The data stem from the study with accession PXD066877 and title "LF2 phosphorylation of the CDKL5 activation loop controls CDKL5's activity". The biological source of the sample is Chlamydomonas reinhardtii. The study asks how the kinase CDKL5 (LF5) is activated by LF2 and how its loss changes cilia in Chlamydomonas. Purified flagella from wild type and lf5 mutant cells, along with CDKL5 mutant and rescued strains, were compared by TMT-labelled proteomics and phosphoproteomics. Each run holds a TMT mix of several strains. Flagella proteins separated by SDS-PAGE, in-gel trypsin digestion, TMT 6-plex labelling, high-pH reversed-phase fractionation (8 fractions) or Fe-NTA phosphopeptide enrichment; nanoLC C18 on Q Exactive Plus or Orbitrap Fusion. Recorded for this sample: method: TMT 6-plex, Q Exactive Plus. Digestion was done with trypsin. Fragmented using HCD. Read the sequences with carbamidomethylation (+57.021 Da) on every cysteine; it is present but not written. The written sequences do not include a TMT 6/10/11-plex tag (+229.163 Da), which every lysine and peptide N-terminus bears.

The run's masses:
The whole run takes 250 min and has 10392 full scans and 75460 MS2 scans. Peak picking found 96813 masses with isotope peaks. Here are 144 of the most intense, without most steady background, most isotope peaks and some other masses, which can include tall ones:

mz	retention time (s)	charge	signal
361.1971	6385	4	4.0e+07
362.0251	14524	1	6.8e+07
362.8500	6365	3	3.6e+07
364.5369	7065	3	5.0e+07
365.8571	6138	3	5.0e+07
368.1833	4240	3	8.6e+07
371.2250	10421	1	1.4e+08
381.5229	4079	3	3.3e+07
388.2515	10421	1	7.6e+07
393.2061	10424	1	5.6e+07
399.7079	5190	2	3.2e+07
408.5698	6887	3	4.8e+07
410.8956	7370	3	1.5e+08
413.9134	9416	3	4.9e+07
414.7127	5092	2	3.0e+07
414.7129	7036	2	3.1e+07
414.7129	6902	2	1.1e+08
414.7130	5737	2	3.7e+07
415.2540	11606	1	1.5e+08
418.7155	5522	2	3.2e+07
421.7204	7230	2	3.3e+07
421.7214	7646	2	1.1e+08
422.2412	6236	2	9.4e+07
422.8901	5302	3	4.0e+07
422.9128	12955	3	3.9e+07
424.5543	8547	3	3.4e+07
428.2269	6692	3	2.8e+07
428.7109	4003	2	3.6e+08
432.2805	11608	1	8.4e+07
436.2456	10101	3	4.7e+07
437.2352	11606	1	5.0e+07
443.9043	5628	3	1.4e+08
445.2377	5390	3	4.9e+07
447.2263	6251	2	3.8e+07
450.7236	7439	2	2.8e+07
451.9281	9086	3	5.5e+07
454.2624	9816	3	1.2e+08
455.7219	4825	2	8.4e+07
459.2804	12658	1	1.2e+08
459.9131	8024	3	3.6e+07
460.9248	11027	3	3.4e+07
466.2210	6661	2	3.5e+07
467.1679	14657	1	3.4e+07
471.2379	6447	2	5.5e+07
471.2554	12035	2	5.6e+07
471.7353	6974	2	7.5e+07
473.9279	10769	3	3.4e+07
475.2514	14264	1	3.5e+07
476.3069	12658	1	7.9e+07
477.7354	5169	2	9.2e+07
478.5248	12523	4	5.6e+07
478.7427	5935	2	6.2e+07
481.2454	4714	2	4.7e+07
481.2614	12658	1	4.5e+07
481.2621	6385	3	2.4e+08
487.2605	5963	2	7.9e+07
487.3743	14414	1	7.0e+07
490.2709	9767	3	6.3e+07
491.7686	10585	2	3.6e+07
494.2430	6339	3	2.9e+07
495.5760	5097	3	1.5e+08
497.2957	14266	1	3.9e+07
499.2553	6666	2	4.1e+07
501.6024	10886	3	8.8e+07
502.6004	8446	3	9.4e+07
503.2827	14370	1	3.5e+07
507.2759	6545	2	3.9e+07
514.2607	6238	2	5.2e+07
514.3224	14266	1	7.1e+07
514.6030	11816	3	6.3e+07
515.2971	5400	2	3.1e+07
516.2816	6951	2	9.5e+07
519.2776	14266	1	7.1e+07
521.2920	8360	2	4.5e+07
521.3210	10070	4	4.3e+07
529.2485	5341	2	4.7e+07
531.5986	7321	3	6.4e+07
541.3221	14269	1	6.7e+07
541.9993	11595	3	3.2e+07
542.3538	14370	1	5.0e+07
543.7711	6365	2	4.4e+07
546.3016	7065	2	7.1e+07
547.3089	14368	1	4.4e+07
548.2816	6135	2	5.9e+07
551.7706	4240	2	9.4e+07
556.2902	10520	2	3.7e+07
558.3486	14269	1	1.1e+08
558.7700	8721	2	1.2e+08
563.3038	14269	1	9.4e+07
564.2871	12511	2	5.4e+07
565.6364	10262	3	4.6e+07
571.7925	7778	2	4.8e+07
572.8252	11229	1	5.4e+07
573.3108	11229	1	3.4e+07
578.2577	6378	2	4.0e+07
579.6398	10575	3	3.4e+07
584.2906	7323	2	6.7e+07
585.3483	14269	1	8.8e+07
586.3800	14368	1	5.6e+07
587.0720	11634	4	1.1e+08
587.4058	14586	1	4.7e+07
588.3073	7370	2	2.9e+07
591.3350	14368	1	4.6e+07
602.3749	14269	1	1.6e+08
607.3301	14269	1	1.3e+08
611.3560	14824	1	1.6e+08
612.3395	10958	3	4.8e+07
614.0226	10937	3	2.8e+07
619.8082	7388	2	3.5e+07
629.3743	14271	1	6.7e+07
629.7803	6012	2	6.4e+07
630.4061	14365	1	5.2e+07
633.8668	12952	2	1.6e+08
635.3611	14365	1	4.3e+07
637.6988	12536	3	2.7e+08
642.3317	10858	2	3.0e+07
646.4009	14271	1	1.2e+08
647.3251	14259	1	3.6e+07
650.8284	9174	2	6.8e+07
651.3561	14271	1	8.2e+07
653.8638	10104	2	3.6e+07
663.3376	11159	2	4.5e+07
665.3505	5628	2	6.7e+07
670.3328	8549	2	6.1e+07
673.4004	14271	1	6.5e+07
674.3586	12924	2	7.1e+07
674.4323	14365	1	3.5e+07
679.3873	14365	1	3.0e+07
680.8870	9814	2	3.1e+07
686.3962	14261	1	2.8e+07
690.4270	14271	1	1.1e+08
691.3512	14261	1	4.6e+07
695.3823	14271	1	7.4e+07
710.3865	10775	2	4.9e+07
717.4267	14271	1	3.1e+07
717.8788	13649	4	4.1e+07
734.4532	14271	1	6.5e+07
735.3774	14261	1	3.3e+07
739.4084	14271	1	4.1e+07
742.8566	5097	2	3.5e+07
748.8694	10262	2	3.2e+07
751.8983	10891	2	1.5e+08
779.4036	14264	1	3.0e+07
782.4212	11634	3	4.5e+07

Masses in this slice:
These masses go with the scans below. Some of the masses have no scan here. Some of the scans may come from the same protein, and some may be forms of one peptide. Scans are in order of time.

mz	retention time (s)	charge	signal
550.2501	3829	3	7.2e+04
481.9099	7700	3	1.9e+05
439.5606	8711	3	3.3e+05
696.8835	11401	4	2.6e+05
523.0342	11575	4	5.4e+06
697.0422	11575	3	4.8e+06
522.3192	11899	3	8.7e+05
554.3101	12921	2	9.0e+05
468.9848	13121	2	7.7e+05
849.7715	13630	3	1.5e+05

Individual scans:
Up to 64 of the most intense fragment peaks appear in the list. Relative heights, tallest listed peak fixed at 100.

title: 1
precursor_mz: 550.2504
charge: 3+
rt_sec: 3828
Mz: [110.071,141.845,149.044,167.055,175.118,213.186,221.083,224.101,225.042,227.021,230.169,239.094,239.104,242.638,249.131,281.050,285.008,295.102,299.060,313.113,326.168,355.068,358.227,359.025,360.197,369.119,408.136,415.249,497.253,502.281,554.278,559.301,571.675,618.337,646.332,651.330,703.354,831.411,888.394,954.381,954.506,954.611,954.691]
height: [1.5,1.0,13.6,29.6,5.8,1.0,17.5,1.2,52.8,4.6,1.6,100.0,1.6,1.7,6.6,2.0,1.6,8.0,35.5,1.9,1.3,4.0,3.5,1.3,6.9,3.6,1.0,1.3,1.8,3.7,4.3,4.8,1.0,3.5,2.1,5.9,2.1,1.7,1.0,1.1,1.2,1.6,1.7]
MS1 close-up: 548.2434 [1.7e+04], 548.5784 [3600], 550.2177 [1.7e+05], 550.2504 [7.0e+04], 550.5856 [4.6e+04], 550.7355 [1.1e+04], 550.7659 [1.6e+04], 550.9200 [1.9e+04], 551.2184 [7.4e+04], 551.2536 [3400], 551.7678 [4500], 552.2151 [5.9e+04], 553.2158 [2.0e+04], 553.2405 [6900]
Possible peptides:
1) QGSGSGQS(ph)PGHGQR	99%
Source protein: Hornerin (HRNR, Q86YZ3, Homo sapiens), a common contaminant
What each peak is: [(175.118, "y1"), (360.197, "y3"), (497.253, "y4"), (249.131, "y4²⁺"), (554.278, "y5"), (651.330, "y6"), (326.168, "y6²⁺"), (358.227, "b1"), (415.249, "b2"), (502.281, "b3"), (559.301, "b4"), (646.332, "b5"), (703.354, "b6"), (831.411, "b7"), (618.337, "a5"), (110.071, "immonium H"), (230.169, "cleaved tag")]

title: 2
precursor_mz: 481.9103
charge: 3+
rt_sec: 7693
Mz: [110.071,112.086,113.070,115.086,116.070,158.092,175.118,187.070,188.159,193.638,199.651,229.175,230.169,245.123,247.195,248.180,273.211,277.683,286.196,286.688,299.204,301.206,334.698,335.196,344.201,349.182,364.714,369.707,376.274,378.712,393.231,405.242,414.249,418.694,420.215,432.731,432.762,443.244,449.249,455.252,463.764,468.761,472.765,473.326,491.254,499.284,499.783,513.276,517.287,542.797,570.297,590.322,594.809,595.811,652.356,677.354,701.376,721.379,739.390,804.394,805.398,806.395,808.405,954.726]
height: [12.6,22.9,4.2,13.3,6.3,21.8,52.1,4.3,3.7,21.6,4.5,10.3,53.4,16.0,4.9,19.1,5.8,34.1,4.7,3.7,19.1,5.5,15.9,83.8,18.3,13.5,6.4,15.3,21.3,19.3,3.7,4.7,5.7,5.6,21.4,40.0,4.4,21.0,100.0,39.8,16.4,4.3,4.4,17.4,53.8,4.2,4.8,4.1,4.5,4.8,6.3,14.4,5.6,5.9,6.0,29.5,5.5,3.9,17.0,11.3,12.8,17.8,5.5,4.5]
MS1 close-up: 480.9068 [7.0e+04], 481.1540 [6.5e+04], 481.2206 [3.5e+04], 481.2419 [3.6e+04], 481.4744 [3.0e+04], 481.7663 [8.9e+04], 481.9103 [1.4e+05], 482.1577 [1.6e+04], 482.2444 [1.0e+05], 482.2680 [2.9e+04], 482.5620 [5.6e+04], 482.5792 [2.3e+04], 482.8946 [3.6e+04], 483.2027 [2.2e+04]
Possible peptides:
1) RVS(ph)DSVAASSR	99%
Source protein: Uncharacterized protein (CHLRE_16g669050v5, A0A2K3CUC4)
What each peak is: [(175.118, "y1"), (349.182, "y3"), (420.215, "y4"), (491.254, "y5"), (590.322, "y6"), (677.354, "y7"), (193.638, "b1²⁺"), (158.092, "y1-NH3"), (245.123, "y2-NH3"), (277.683, "b3-H3PO4²⁺"), (335.196, "b4-H3PO4²⁺"), (378.712, "b5-H3PO4²⁺"), (418.694, "b5-H2O²⁺"), (463.764, "b7-H3PO4²⁺"), (499.284, "b8-H3PO4²⁺"), (542.797, "b9-H3PO4²⁺"), (449.249, "precursor-H3PO4³⁺"), (112.086, "immonium R-NH3"), (230.169, "cleaved tag"), (499.783, "b8-H3PO4²⁺ iso1")]

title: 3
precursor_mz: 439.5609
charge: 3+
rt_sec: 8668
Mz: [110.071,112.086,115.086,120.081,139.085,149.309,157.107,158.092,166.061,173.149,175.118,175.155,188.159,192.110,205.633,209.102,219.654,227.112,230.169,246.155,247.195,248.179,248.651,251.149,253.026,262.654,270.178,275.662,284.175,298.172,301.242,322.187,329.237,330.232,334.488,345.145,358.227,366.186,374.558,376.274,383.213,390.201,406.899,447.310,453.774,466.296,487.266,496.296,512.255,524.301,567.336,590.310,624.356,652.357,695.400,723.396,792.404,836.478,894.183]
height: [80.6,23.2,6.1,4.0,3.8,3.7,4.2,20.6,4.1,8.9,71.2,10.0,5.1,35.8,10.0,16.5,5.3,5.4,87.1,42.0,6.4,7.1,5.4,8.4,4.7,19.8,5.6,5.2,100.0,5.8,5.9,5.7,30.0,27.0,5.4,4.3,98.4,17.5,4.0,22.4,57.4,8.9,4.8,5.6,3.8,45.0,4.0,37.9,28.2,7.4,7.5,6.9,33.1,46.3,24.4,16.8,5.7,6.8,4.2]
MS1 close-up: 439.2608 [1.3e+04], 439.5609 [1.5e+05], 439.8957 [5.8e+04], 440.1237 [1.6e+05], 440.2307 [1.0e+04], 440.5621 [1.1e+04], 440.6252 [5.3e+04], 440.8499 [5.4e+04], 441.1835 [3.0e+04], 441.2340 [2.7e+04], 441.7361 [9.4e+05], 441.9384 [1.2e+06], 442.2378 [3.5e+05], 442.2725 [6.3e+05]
Possible peptides:
1) QPS(ph)AGALHAR	99%
Source protein: RING-type domain-containing protein (CHLRE_15g639504v5, A0A2K3CWU2)
What each peak is: [(175.118, "y1"), (246.155, "y2"), (383.213, "y3"), (192.110, "y3²⁺"), (496.296, "y4"), (248.651, "y4²⁺"), (567.336, "y5"), (624.356, "y6"), (358.227, "b1"), (157.107, "y1-H2O"), (158.092, "y1-NH3"), (366.186, "y3-NH3"), (524.301, "b3-H3PO4"), (652.357, "b5-H3PO4"), (723.396, "b6-H3PO4"), (836.478, "b7-H3PO4"), (330.232, "a1"), (406.899, "precursor-H3PO4³⁺"), (209.102, "internal-HA"), (251.149, "internal-LH"), (322.187, "internal-ALH"), (110.071, "immonium H"), (112.086, "immonium R-NH3"), (230.169, "cleaved tag")]

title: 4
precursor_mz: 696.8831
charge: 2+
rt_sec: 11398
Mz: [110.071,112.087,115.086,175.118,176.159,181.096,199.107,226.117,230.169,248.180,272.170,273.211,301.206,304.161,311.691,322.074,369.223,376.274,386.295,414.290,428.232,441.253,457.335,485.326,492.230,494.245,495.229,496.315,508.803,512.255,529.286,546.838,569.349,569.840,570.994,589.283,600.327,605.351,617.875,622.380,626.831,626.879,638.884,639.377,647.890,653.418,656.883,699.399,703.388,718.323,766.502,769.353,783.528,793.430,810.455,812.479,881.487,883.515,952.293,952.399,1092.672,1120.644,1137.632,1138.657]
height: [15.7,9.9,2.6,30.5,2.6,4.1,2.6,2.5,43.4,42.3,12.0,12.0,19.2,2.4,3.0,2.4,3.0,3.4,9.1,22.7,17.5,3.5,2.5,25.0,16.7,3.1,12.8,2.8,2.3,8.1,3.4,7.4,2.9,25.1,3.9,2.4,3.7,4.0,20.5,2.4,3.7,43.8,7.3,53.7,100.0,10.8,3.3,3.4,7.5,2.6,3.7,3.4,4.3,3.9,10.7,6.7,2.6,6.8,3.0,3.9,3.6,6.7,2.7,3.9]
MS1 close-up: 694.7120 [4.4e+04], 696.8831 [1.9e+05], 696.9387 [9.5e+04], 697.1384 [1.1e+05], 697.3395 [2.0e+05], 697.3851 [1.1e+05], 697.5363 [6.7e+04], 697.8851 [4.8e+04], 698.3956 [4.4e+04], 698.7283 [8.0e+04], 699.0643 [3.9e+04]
Possible peptides:
1) ALAPALS(ph)RER	90%
Source protein: RING-type domain-containing protein (CHLRE_15g639504v5, A0A2K3CWU2)
What each peak is: [(175.118, "y1"), (304.161, "y2"), (301.206, "b1"), (414.290, "b2"), (485.326, "b3"), (653.418, "b5"), (766.502, "b6"), (529.286, "y4-H3PO4"), (810.455, "y7-H3PO4"), (881.487, "y8-H3PO4"), (441.253, "y8-H3PO4²⁺"), (496.315, "b8-H3PO4²⁺"), (273.211, "a1"), (386.295, "a2"), (457.335, "a3"), (647.890, "precursor-H3PO4²⁺"), (112.087, "immonium R-NH3"), (230.169, "cleaved tag")]

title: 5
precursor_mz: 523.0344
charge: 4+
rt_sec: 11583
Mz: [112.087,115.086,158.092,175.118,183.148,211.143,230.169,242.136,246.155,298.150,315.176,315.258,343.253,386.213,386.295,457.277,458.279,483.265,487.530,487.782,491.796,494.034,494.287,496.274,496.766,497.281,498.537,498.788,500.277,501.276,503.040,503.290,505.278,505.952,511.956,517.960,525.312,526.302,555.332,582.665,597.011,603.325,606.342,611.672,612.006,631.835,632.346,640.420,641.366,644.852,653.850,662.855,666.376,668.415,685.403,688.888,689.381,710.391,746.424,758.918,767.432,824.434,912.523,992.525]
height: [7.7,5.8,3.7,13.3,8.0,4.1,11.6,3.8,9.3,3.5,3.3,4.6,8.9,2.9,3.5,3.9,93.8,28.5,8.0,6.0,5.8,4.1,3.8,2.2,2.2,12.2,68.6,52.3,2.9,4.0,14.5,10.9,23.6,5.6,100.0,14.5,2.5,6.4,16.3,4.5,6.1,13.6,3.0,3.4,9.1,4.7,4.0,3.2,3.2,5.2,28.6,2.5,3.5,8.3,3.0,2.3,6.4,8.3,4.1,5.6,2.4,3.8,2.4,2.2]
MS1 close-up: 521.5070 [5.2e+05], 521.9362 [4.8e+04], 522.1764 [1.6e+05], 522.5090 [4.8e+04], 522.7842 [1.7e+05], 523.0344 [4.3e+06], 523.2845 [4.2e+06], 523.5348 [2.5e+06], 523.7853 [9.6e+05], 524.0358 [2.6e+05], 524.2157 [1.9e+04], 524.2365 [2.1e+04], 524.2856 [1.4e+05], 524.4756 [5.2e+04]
Possible peptides:
1) IDPLTGRPTTARPAS(ph)AR	90%
Source protein: Nephrocystin 3-like N-terminal domain-containing protein (CHLRE_01g039500v5, A0A2K3E799)
What each peak is: [(175.118, "y1"), (246.155, "y2"), (343.253, "b1"), (458.279, "b2"), (555.332, "b3"), (668.415, "b4"), (491.796, "b7²⁺"), (641.366, "b10²⁺"), (158.092, "y1-NH3"), (315.176, "y3-H3PO4"), (386.213, "y4-H3PO4"), (483.265, "y5-H3PO4"), (242.136, "y5-H3PO4²⁺"), (505.278, "y10-H3PO4²⁺"), (767.432, "y15-H3PO4²⁺"), (746.424, "b12-NH3²⁺"), (315.258, "a1"), (640.420, "a4"), (498.537, "precursor-H3PO4⁴⁺"), (183.148, "internal-PL-CO"), (211.143, "internal-PL"), (525.312, "internal-PLTGR"), (112.087, "immonium R-NH3"), (230.169, "cleaved tag"), (498.788, "precursor-H3PO4⁴⁺ iso1")]

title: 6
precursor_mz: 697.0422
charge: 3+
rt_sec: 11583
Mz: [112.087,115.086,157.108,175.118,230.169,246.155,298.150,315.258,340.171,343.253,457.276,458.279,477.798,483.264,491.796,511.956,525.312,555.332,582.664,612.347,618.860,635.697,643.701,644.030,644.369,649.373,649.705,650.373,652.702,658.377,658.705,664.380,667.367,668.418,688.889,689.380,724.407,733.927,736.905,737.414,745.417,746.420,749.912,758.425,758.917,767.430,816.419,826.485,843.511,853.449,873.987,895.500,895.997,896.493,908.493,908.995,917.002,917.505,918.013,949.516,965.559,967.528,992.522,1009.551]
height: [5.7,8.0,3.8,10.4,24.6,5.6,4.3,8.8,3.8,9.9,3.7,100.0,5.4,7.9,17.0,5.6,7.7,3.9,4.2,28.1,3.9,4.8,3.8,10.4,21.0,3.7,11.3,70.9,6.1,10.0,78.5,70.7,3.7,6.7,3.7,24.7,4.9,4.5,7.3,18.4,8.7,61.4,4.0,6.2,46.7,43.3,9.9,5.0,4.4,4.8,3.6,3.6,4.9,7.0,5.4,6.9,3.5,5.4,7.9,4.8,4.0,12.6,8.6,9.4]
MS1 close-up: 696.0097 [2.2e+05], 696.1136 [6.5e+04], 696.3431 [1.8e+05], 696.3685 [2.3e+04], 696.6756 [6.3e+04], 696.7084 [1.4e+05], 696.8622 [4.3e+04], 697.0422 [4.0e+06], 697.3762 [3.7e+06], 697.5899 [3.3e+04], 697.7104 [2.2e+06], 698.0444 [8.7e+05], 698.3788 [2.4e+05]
The same neutral mass as scan 5, in a different charge state and at about the same time. Shared peaks include that scan's b1, b2, b3, b4, b7²⁺, y1 and y2.
Possible peptides:
1) IDPLTGRPTTARPAS(ph)AR	90%
Source protein: Nephrocystin 3-like N-terminal domain-containing protein (CHLRE_01g039500v5, A0A2K3E799)
What each peak is: [(175.118, "y1"), (246.155, "y2"), (816.419, "y15²⁺"), (343.253, "b1"), (458.279, "b2"), (555.332, "b3"), (668.418, "b4"), (826.485, "b6"), (491.796, "b7²⁺"), (157.108, "y1-H2O"), (483.264, "y5-H3PO4"), (1009.551, "y10-H3PO4"), (767.430, "y15-H3PO4²⁺"), (965.559, "b7-NH3"), (746.420, "b12-NH3²⁺"), (315.258, "a1"), (664.380, "precursor-H3PO4³⁺"), (525.312, "internal-PLTGR"), (112.087, "immonium R-NH3"), (230.169, "cleaved tag")]

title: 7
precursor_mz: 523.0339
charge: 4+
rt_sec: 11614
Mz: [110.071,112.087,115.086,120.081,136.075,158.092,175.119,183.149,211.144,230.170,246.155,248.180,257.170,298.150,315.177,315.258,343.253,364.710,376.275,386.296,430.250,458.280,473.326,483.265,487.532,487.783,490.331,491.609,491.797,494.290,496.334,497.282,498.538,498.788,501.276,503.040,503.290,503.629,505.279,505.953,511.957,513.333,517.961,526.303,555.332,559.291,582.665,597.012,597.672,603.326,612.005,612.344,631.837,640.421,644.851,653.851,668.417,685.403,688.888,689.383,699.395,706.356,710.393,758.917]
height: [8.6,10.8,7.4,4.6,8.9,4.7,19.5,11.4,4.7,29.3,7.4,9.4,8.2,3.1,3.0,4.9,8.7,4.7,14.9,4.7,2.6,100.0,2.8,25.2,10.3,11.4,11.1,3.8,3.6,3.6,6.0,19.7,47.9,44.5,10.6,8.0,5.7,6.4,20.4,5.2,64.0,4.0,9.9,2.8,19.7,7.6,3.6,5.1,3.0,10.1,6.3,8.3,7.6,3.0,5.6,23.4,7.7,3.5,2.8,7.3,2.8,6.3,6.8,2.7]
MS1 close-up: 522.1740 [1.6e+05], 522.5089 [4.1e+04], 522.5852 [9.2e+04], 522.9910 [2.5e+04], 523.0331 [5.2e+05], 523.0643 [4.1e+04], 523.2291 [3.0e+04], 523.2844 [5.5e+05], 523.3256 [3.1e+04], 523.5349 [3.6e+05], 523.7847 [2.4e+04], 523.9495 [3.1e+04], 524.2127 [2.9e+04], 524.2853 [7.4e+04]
The same neutral mass as scan 6, in a different charge state. A modification may sit on another residue here, which would move the fragments between the two sites. Recurring here: that scan's b1, b2, b3, b4, b7²⁺, y1 and y2.
Possible peptides:
1) IDPLTGRPTT(ph)ARPASAR	55%
2) IDPLTGRPT(ph)TARPASAR	30%
3) IDPLTGRPTTARPAS(ph)AR	10%
Positional isomers that this scan does not fully resolve.
Source protein: Nephrocystin 3-like N-terminal domain-containing protein (CHLRE_01g039500v5, A0A2K3E799)
What each peak is (best match): [(175.119, "y1"), (246.155, "y2"), (501.276, "y5"), (364.710, "y7²⁺"), (343.253, "b1"), (458.280, "b2"), (555.332, "b3"), (668.417, "b4"), (491.797, "b7²⁺"), (158.092, "y1-NH3"), (315.177, "y3-H2O"), (483.265, "y5-H2O"), (505.279, "y10-H3PO4²⁺"), (315.258, "a1"), (640.421, "a4"), (498.538, "precursor-H3PO4⁴⁺"), (112.087, "immonium R-NH3"), (230.170, "cleaved tag"), (498.788, "precursor-H3PO4⁴⁺ iso1")]

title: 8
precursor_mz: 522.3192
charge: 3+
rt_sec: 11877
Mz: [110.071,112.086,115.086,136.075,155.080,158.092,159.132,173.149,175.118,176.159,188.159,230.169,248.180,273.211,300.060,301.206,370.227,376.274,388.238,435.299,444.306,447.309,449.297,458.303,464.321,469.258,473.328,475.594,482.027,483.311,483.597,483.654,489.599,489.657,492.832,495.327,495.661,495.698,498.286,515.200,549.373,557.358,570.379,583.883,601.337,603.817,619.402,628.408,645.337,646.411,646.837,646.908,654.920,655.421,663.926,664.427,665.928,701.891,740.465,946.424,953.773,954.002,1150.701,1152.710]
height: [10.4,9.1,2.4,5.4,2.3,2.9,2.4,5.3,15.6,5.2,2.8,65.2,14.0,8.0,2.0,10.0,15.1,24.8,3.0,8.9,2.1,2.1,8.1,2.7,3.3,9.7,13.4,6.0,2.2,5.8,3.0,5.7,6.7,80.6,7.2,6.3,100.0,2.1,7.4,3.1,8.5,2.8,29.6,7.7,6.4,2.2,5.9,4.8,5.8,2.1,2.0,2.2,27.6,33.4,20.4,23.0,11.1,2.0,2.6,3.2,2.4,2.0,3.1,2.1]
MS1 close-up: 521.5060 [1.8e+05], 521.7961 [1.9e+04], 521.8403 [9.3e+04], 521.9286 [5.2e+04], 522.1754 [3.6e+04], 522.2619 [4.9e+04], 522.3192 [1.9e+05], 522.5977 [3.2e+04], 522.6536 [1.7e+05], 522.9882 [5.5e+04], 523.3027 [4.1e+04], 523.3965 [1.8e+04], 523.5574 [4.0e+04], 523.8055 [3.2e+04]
Possible peptides:
1) AS(ph)LGKPPK	99%
Source protein: UBA domain-containing protein (CHLRE_01g030550v5, A0A2K3E6Q3)
What each peak is: [(376.274, "y1"), (473.328, "y2"), (570.379, "y3"), (464.321, "y4²⁺"), (492.832, "y5²⁺"), (549.373, "y6²⁺"), (301.206, "b1"), (498.286, "b5²⁺"), (583.883, "y7-H3PO4²⁺"), (370.227, "b2-H3PO4"), (483.311, "b3-H3PO4"), (449.297, "b5-H3PO4²⁺"), (273.211, "a1"), (489.657, "precursor-H3PO4³⁺"), (230.169, "cleaved tag")]

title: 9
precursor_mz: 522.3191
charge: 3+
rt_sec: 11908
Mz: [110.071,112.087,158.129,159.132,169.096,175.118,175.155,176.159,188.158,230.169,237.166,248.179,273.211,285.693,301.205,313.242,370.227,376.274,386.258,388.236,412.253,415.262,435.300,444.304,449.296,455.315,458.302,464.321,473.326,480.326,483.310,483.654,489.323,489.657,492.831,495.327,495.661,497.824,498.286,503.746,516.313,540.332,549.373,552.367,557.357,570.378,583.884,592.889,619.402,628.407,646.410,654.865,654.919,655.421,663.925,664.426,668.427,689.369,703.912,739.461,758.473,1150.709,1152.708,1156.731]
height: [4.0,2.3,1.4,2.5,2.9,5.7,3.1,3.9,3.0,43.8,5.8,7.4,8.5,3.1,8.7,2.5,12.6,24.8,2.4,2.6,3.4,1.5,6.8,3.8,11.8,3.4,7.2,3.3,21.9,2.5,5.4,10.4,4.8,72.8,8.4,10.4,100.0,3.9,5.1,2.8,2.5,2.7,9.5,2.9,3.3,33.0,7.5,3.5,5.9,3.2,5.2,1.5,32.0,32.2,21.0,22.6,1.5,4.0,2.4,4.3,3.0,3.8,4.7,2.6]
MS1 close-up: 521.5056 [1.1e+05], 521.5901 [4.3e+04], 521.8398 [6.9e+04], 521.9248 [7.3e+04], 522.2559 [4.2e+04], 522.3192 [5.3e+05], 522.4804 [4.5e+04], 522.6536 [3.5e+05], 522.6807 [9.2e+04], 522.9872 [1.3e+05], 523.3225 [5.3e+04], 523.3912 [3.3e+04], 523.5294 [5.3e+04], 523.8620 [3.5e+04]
The same precursor as scan 8. The peaks in common include scan 8's b1, b5²⁺, y1, y2, y3, y4²⁺, y5²⁺ and y6²⁺.
Possible peptides:
1) AS(ph)LGKPPK	99%
Source protein: UBA domain-containing protein (CHLRE_01g030550v5, A0A2K3E6Q3)
What each peak is: [(376.274, "y1"), (473.326, "y2"), (237.166, "y2²⁺"), (570.378, "y3"), (285.693, "y3²⁺"), (464.321, "y4²⁺"), (492.831, "y5²⁺"), (549.373, "y6²⁺"), (301.205, "b1"), (498.286, "b5²⁺"), (455.315, "y2-H2O"), (552.367, "y3-H2O"), (583.884, "y7-H3PO4²⁺"), (370.227, "b2-H3PO4"), (483.310, "b3-H3PO4"), (540.332, "b4-H3PO4"), (449.296, "b5-H3PO4²⁺"), (497.824, "b6-H3PO4²⁺"), (273.211, "a1"), (489.657, "precursor-H3PO4³⁺"), (516.313, "precursor-H2O³⁺"), (230.169, "cleaved tag")]

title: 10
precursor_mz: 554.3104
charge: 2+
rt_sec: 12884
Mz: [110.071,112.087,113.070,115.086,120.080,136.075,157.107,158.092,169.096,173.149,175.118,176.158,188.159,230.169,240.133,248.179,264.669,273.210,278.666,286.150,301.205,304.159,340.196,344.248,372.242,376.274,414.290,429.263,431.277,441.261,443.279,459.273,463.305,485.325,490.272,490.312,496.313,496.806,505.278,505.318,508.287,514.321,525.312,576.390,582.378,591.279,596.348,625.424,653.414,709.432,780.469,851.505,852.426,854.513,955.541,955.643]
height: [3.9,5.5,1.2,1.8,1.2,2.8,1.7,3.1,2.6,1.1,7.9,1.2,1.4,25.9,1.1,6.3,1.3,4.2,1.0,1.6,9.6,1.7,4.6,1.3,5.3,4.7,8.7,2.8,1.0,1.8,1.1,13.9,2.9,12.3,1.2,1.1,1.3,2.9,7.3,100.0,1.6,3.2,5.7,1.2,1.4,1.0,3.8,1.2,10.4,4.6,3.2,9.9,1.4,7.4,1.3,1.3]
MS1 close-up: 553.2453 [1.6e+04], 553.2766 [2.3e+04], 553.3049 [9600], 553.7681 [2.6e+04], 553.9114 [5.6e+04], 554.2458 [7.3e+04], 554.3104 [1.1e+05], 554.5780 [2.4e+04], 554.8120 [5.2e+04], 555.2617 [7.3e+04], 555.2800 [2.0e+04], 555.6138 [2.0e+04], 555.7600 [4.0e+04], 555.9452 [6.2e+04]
Relative to scan 4, the neutral mass is about 285.15 Da lighter. Recurring here: scan 4's b1, b2, b3, b5 and y1.
Possible peptides:
1) ALAPALS(ph)R	99%
Source protein: RING-type domain-containing protein (CHLRE_15g639504v5, A0A2K3CWU2)
What each peak is: [(175.118, "y1"), (301.205, "b1"), (414.290, "b2"), (485.325, "b3"), (582.378, "b4"), (653.414, "b5"), (157.107, "y1-H2O"), (158.092, "y1-NH3"), (525.312, "y5-H3PO4"), (596.348, "y6-H3PO4"), (709.432, "y7-H3PO4"), (273.210, "a1"), (625.424, "a5"), (505.318, "precursor-H3PO4²⁺"), (169.096, "internal-AP"), (240.133, "internal-APA"), (112.087, "immonium R-NH3"), (230.169, "cleaved tag")]

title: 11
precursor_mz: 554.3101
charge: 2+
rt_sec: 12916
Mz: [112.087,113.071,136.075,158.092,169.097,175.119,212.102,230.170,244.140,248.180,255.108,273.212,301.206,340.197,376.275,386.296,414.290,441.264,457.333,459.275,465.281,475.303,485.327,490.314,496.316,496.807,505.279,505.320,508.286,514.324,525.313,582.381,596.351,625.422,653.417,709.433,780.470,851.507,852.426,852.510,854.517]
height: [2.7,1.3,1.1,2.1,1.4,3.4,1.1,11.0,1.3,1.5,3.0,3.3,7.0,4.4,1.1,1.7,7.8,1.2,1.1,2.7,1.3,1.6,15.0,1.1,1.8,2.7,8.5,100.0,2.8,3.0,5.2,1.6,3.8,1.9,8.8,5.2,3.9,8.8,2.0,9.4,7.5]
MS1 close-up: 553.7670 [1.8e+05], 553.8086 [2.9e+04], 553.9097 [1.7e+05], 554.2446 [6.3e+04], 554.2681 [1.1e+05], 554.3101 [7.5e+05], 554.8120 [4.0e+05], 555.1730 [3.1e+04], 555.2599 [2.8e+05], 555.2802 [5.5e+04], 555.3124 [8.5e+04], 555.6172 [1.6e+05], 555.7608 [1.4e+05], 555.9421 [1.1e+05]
The same precursor as scan 10. Shared peaks include scan 10's b1, b2, b3, b4, b5 and y1.
Possible peptides:
1) ALAPALS(ph)R	99%
Source protein: RING-type domain-containing protein (CHLRE_15g639504v5, A0A2K3CWU2)
What each peak is: [(175.119, "y1"), (301.206, "b1"), (414.290, "b2"), (485.327, "b3"), (582.381, "b4"), (653.417, "b5"), (158.092, "y1-NH3"), (244.140, "y2-H3PO4"), (255.108, "y4-NH3²⁺"), (525.313, "y5-H3PO4"), (596.351, "y6-H3PO4"), (709.433, "y7-H3PO4"), (273.212, "a1"), (386.296, "a2"), (457.333, "a3"), (625.422, "a5"), (505.320, "precursor-H3PO4²⁺"), (169.097, "internal-AP"), (112.087, "immonium R-NH3"), (230.170, "cleaved tag")]

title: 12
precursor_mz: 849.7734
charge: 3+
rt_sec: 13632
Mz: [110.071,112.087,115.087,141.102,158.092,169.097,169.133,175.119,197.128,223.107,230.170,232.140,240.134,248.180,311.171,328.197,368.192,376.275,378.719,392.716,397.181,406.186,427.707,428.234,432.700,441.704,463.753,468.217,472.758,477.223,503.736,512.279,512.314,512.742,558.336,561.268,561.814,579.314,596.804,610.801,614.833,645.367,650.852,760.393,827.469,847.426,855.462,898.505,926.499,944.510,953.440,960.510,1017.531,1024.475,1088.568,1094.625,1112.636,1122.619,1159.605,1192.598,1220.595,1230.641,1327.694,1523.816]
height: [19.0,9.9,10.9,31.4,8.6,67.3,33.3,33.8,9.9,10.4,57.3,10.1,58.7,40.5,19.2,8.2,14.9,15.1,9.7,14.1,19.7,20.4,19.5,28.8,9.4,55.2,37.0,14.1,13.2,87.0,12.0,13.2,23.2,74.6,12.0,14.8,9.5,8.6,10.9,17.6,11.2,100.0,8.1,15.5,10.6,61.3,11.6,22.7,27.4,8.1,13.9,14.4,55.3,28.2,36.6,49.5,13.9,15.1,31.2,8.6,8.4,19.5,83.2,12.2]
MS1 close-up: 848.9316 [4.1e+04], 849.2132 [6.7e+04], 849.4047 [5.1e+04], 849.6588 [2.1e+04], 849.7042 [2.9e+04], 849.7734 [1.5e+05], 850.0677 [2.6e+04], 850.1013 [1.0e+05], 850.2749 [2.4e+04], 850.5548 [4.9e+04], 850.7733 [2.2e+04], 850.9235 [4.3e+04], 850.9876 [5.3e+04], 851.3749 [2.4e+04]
Possible peptides:
1) RGSGS(ph)GAAAPVPAAAGISDSGGVLGR	45%
2) RGS(ph)GSGAAAPVPAAAGISDSGGVLGR	40%
Positional isomers that this scan does not fully resolve.
Source protein: Uncharacterized protein (CHLRE_16g669050v5, A0A2K3CUC4)
What each peak is (best match): [(175.119, "y1"), (232.140, "y2"), (558.336, "y6"), (645.367, "y7"), (760.393, "y8"), (847.426, "y9"), (960.510, "y10"), (1017.531, "y11"), (1088.568, "y12"), (1159.605, "y13"), (1230.641, "y14"), (1327.694, "y15"), (1523.816, "y17"), (406.186, "b6²⁺"), (441.704, "b7²⁺"), (953.440, "b8"), (477.223, "b8²⁺"), (1024.475, "b9"), (512.742, "b9²⁺"), (561.268, "b10²⁺"), (1220.595, "b11"), (610.801, "b11²⁺"), (158.092, "y1-NH3"), (328.197, "y3-NH3"), (512.314, "b3-H2O"), (397.181, "b6-H2O²⁺"), (392.716, "b7-H3PO4²⁺"), (432.700, "b7-H2O²⁺"), (855.462, "b8-H3PO4"), (428.234, "b8-H3PO4²⁺"), (468.217, "b8-H2O²⁺"), (926.499, "b9-H3PO4"), (463.753, "b9-H3PO4²⁺"), (503.736, "b9-H2O²⁺"), (512.279, "b10-H3PO4²⁺"), (1122.619, "b11-H3PO4"), (561.814, "b11-H3PO4²⁺"), (1192.598, "a11"), (141.102, "internal-AP-CO"), (169.097, "internal-AP"), (169.133, "internal-PV-CO"), (197.128, "internal-PV"), (240.134, "internal-AAP"), (311.171, "internal-AAAP"), (368.192, "internal-PAAAG"), (112.087, "immonium R-NH3"), (230.170, "cleaved tag")]

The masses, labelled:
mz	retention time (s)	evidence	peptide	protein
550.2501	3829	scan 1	QGSGSGQS(ph)PGHGQR	HRNR of Homo sapiens, a contaminant
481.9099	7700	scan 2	RVS(ph)DSVAASSR	Uncharacterized protein (A0A2K3CUC4)
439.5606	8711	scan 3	QPS(ph)AGALHAR	RING-type domain-containing protein (A0A2K3CWU2)
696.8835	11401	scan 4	ALAPALS(ph)RER	RING-type domain-containing protein (A0A2K3CWU2)
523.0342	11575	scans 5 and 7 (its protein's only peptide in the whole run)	IDPLTGRPTTARPAS(ph)AR	Nephrocystin 3-like N-terminal domain-containing protein (A0A2K3E799) (rests on one peptide)
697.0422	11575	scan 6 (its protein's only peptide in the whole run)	IDPLTGRPTTARPAS(ph)AR	Nephrocystin 3-like N-terminal domain-containing protein (A0A2K3E799) (rests on one peptide)
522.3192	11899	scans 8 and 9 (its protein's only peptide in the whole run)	AS(ph)LGKPPK	UBA domain-containing protein (A0A2K3E6Q3) (rests on one peptide)
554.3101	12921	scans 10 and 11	ALAPALS(ph)R	RING-type domain-containing protein (A0A2K3CWU2)
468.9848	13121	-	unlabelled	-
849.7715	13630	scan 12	RGSGS(ph)GAAAPVPAAAGISDSGGVLGR (site uncertain)	Uncharacterized protein (A0A2K3CUC4)

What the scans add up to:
- Scans 2 and 12: 2 peptides of Uncharacterized protein (CHLRE_16g669050v5, A0A2K3CUC4). These scans cover residues 1106-1142 of its 1142 residues.
- Scans 3, 4, 10 and 11: 3 peptides of RING-type domain-containing protein (CHLRE_15g639504v5, A0A2K3CWU2). These scans cover residues 643-652 and 715-724 of its 1299 residues.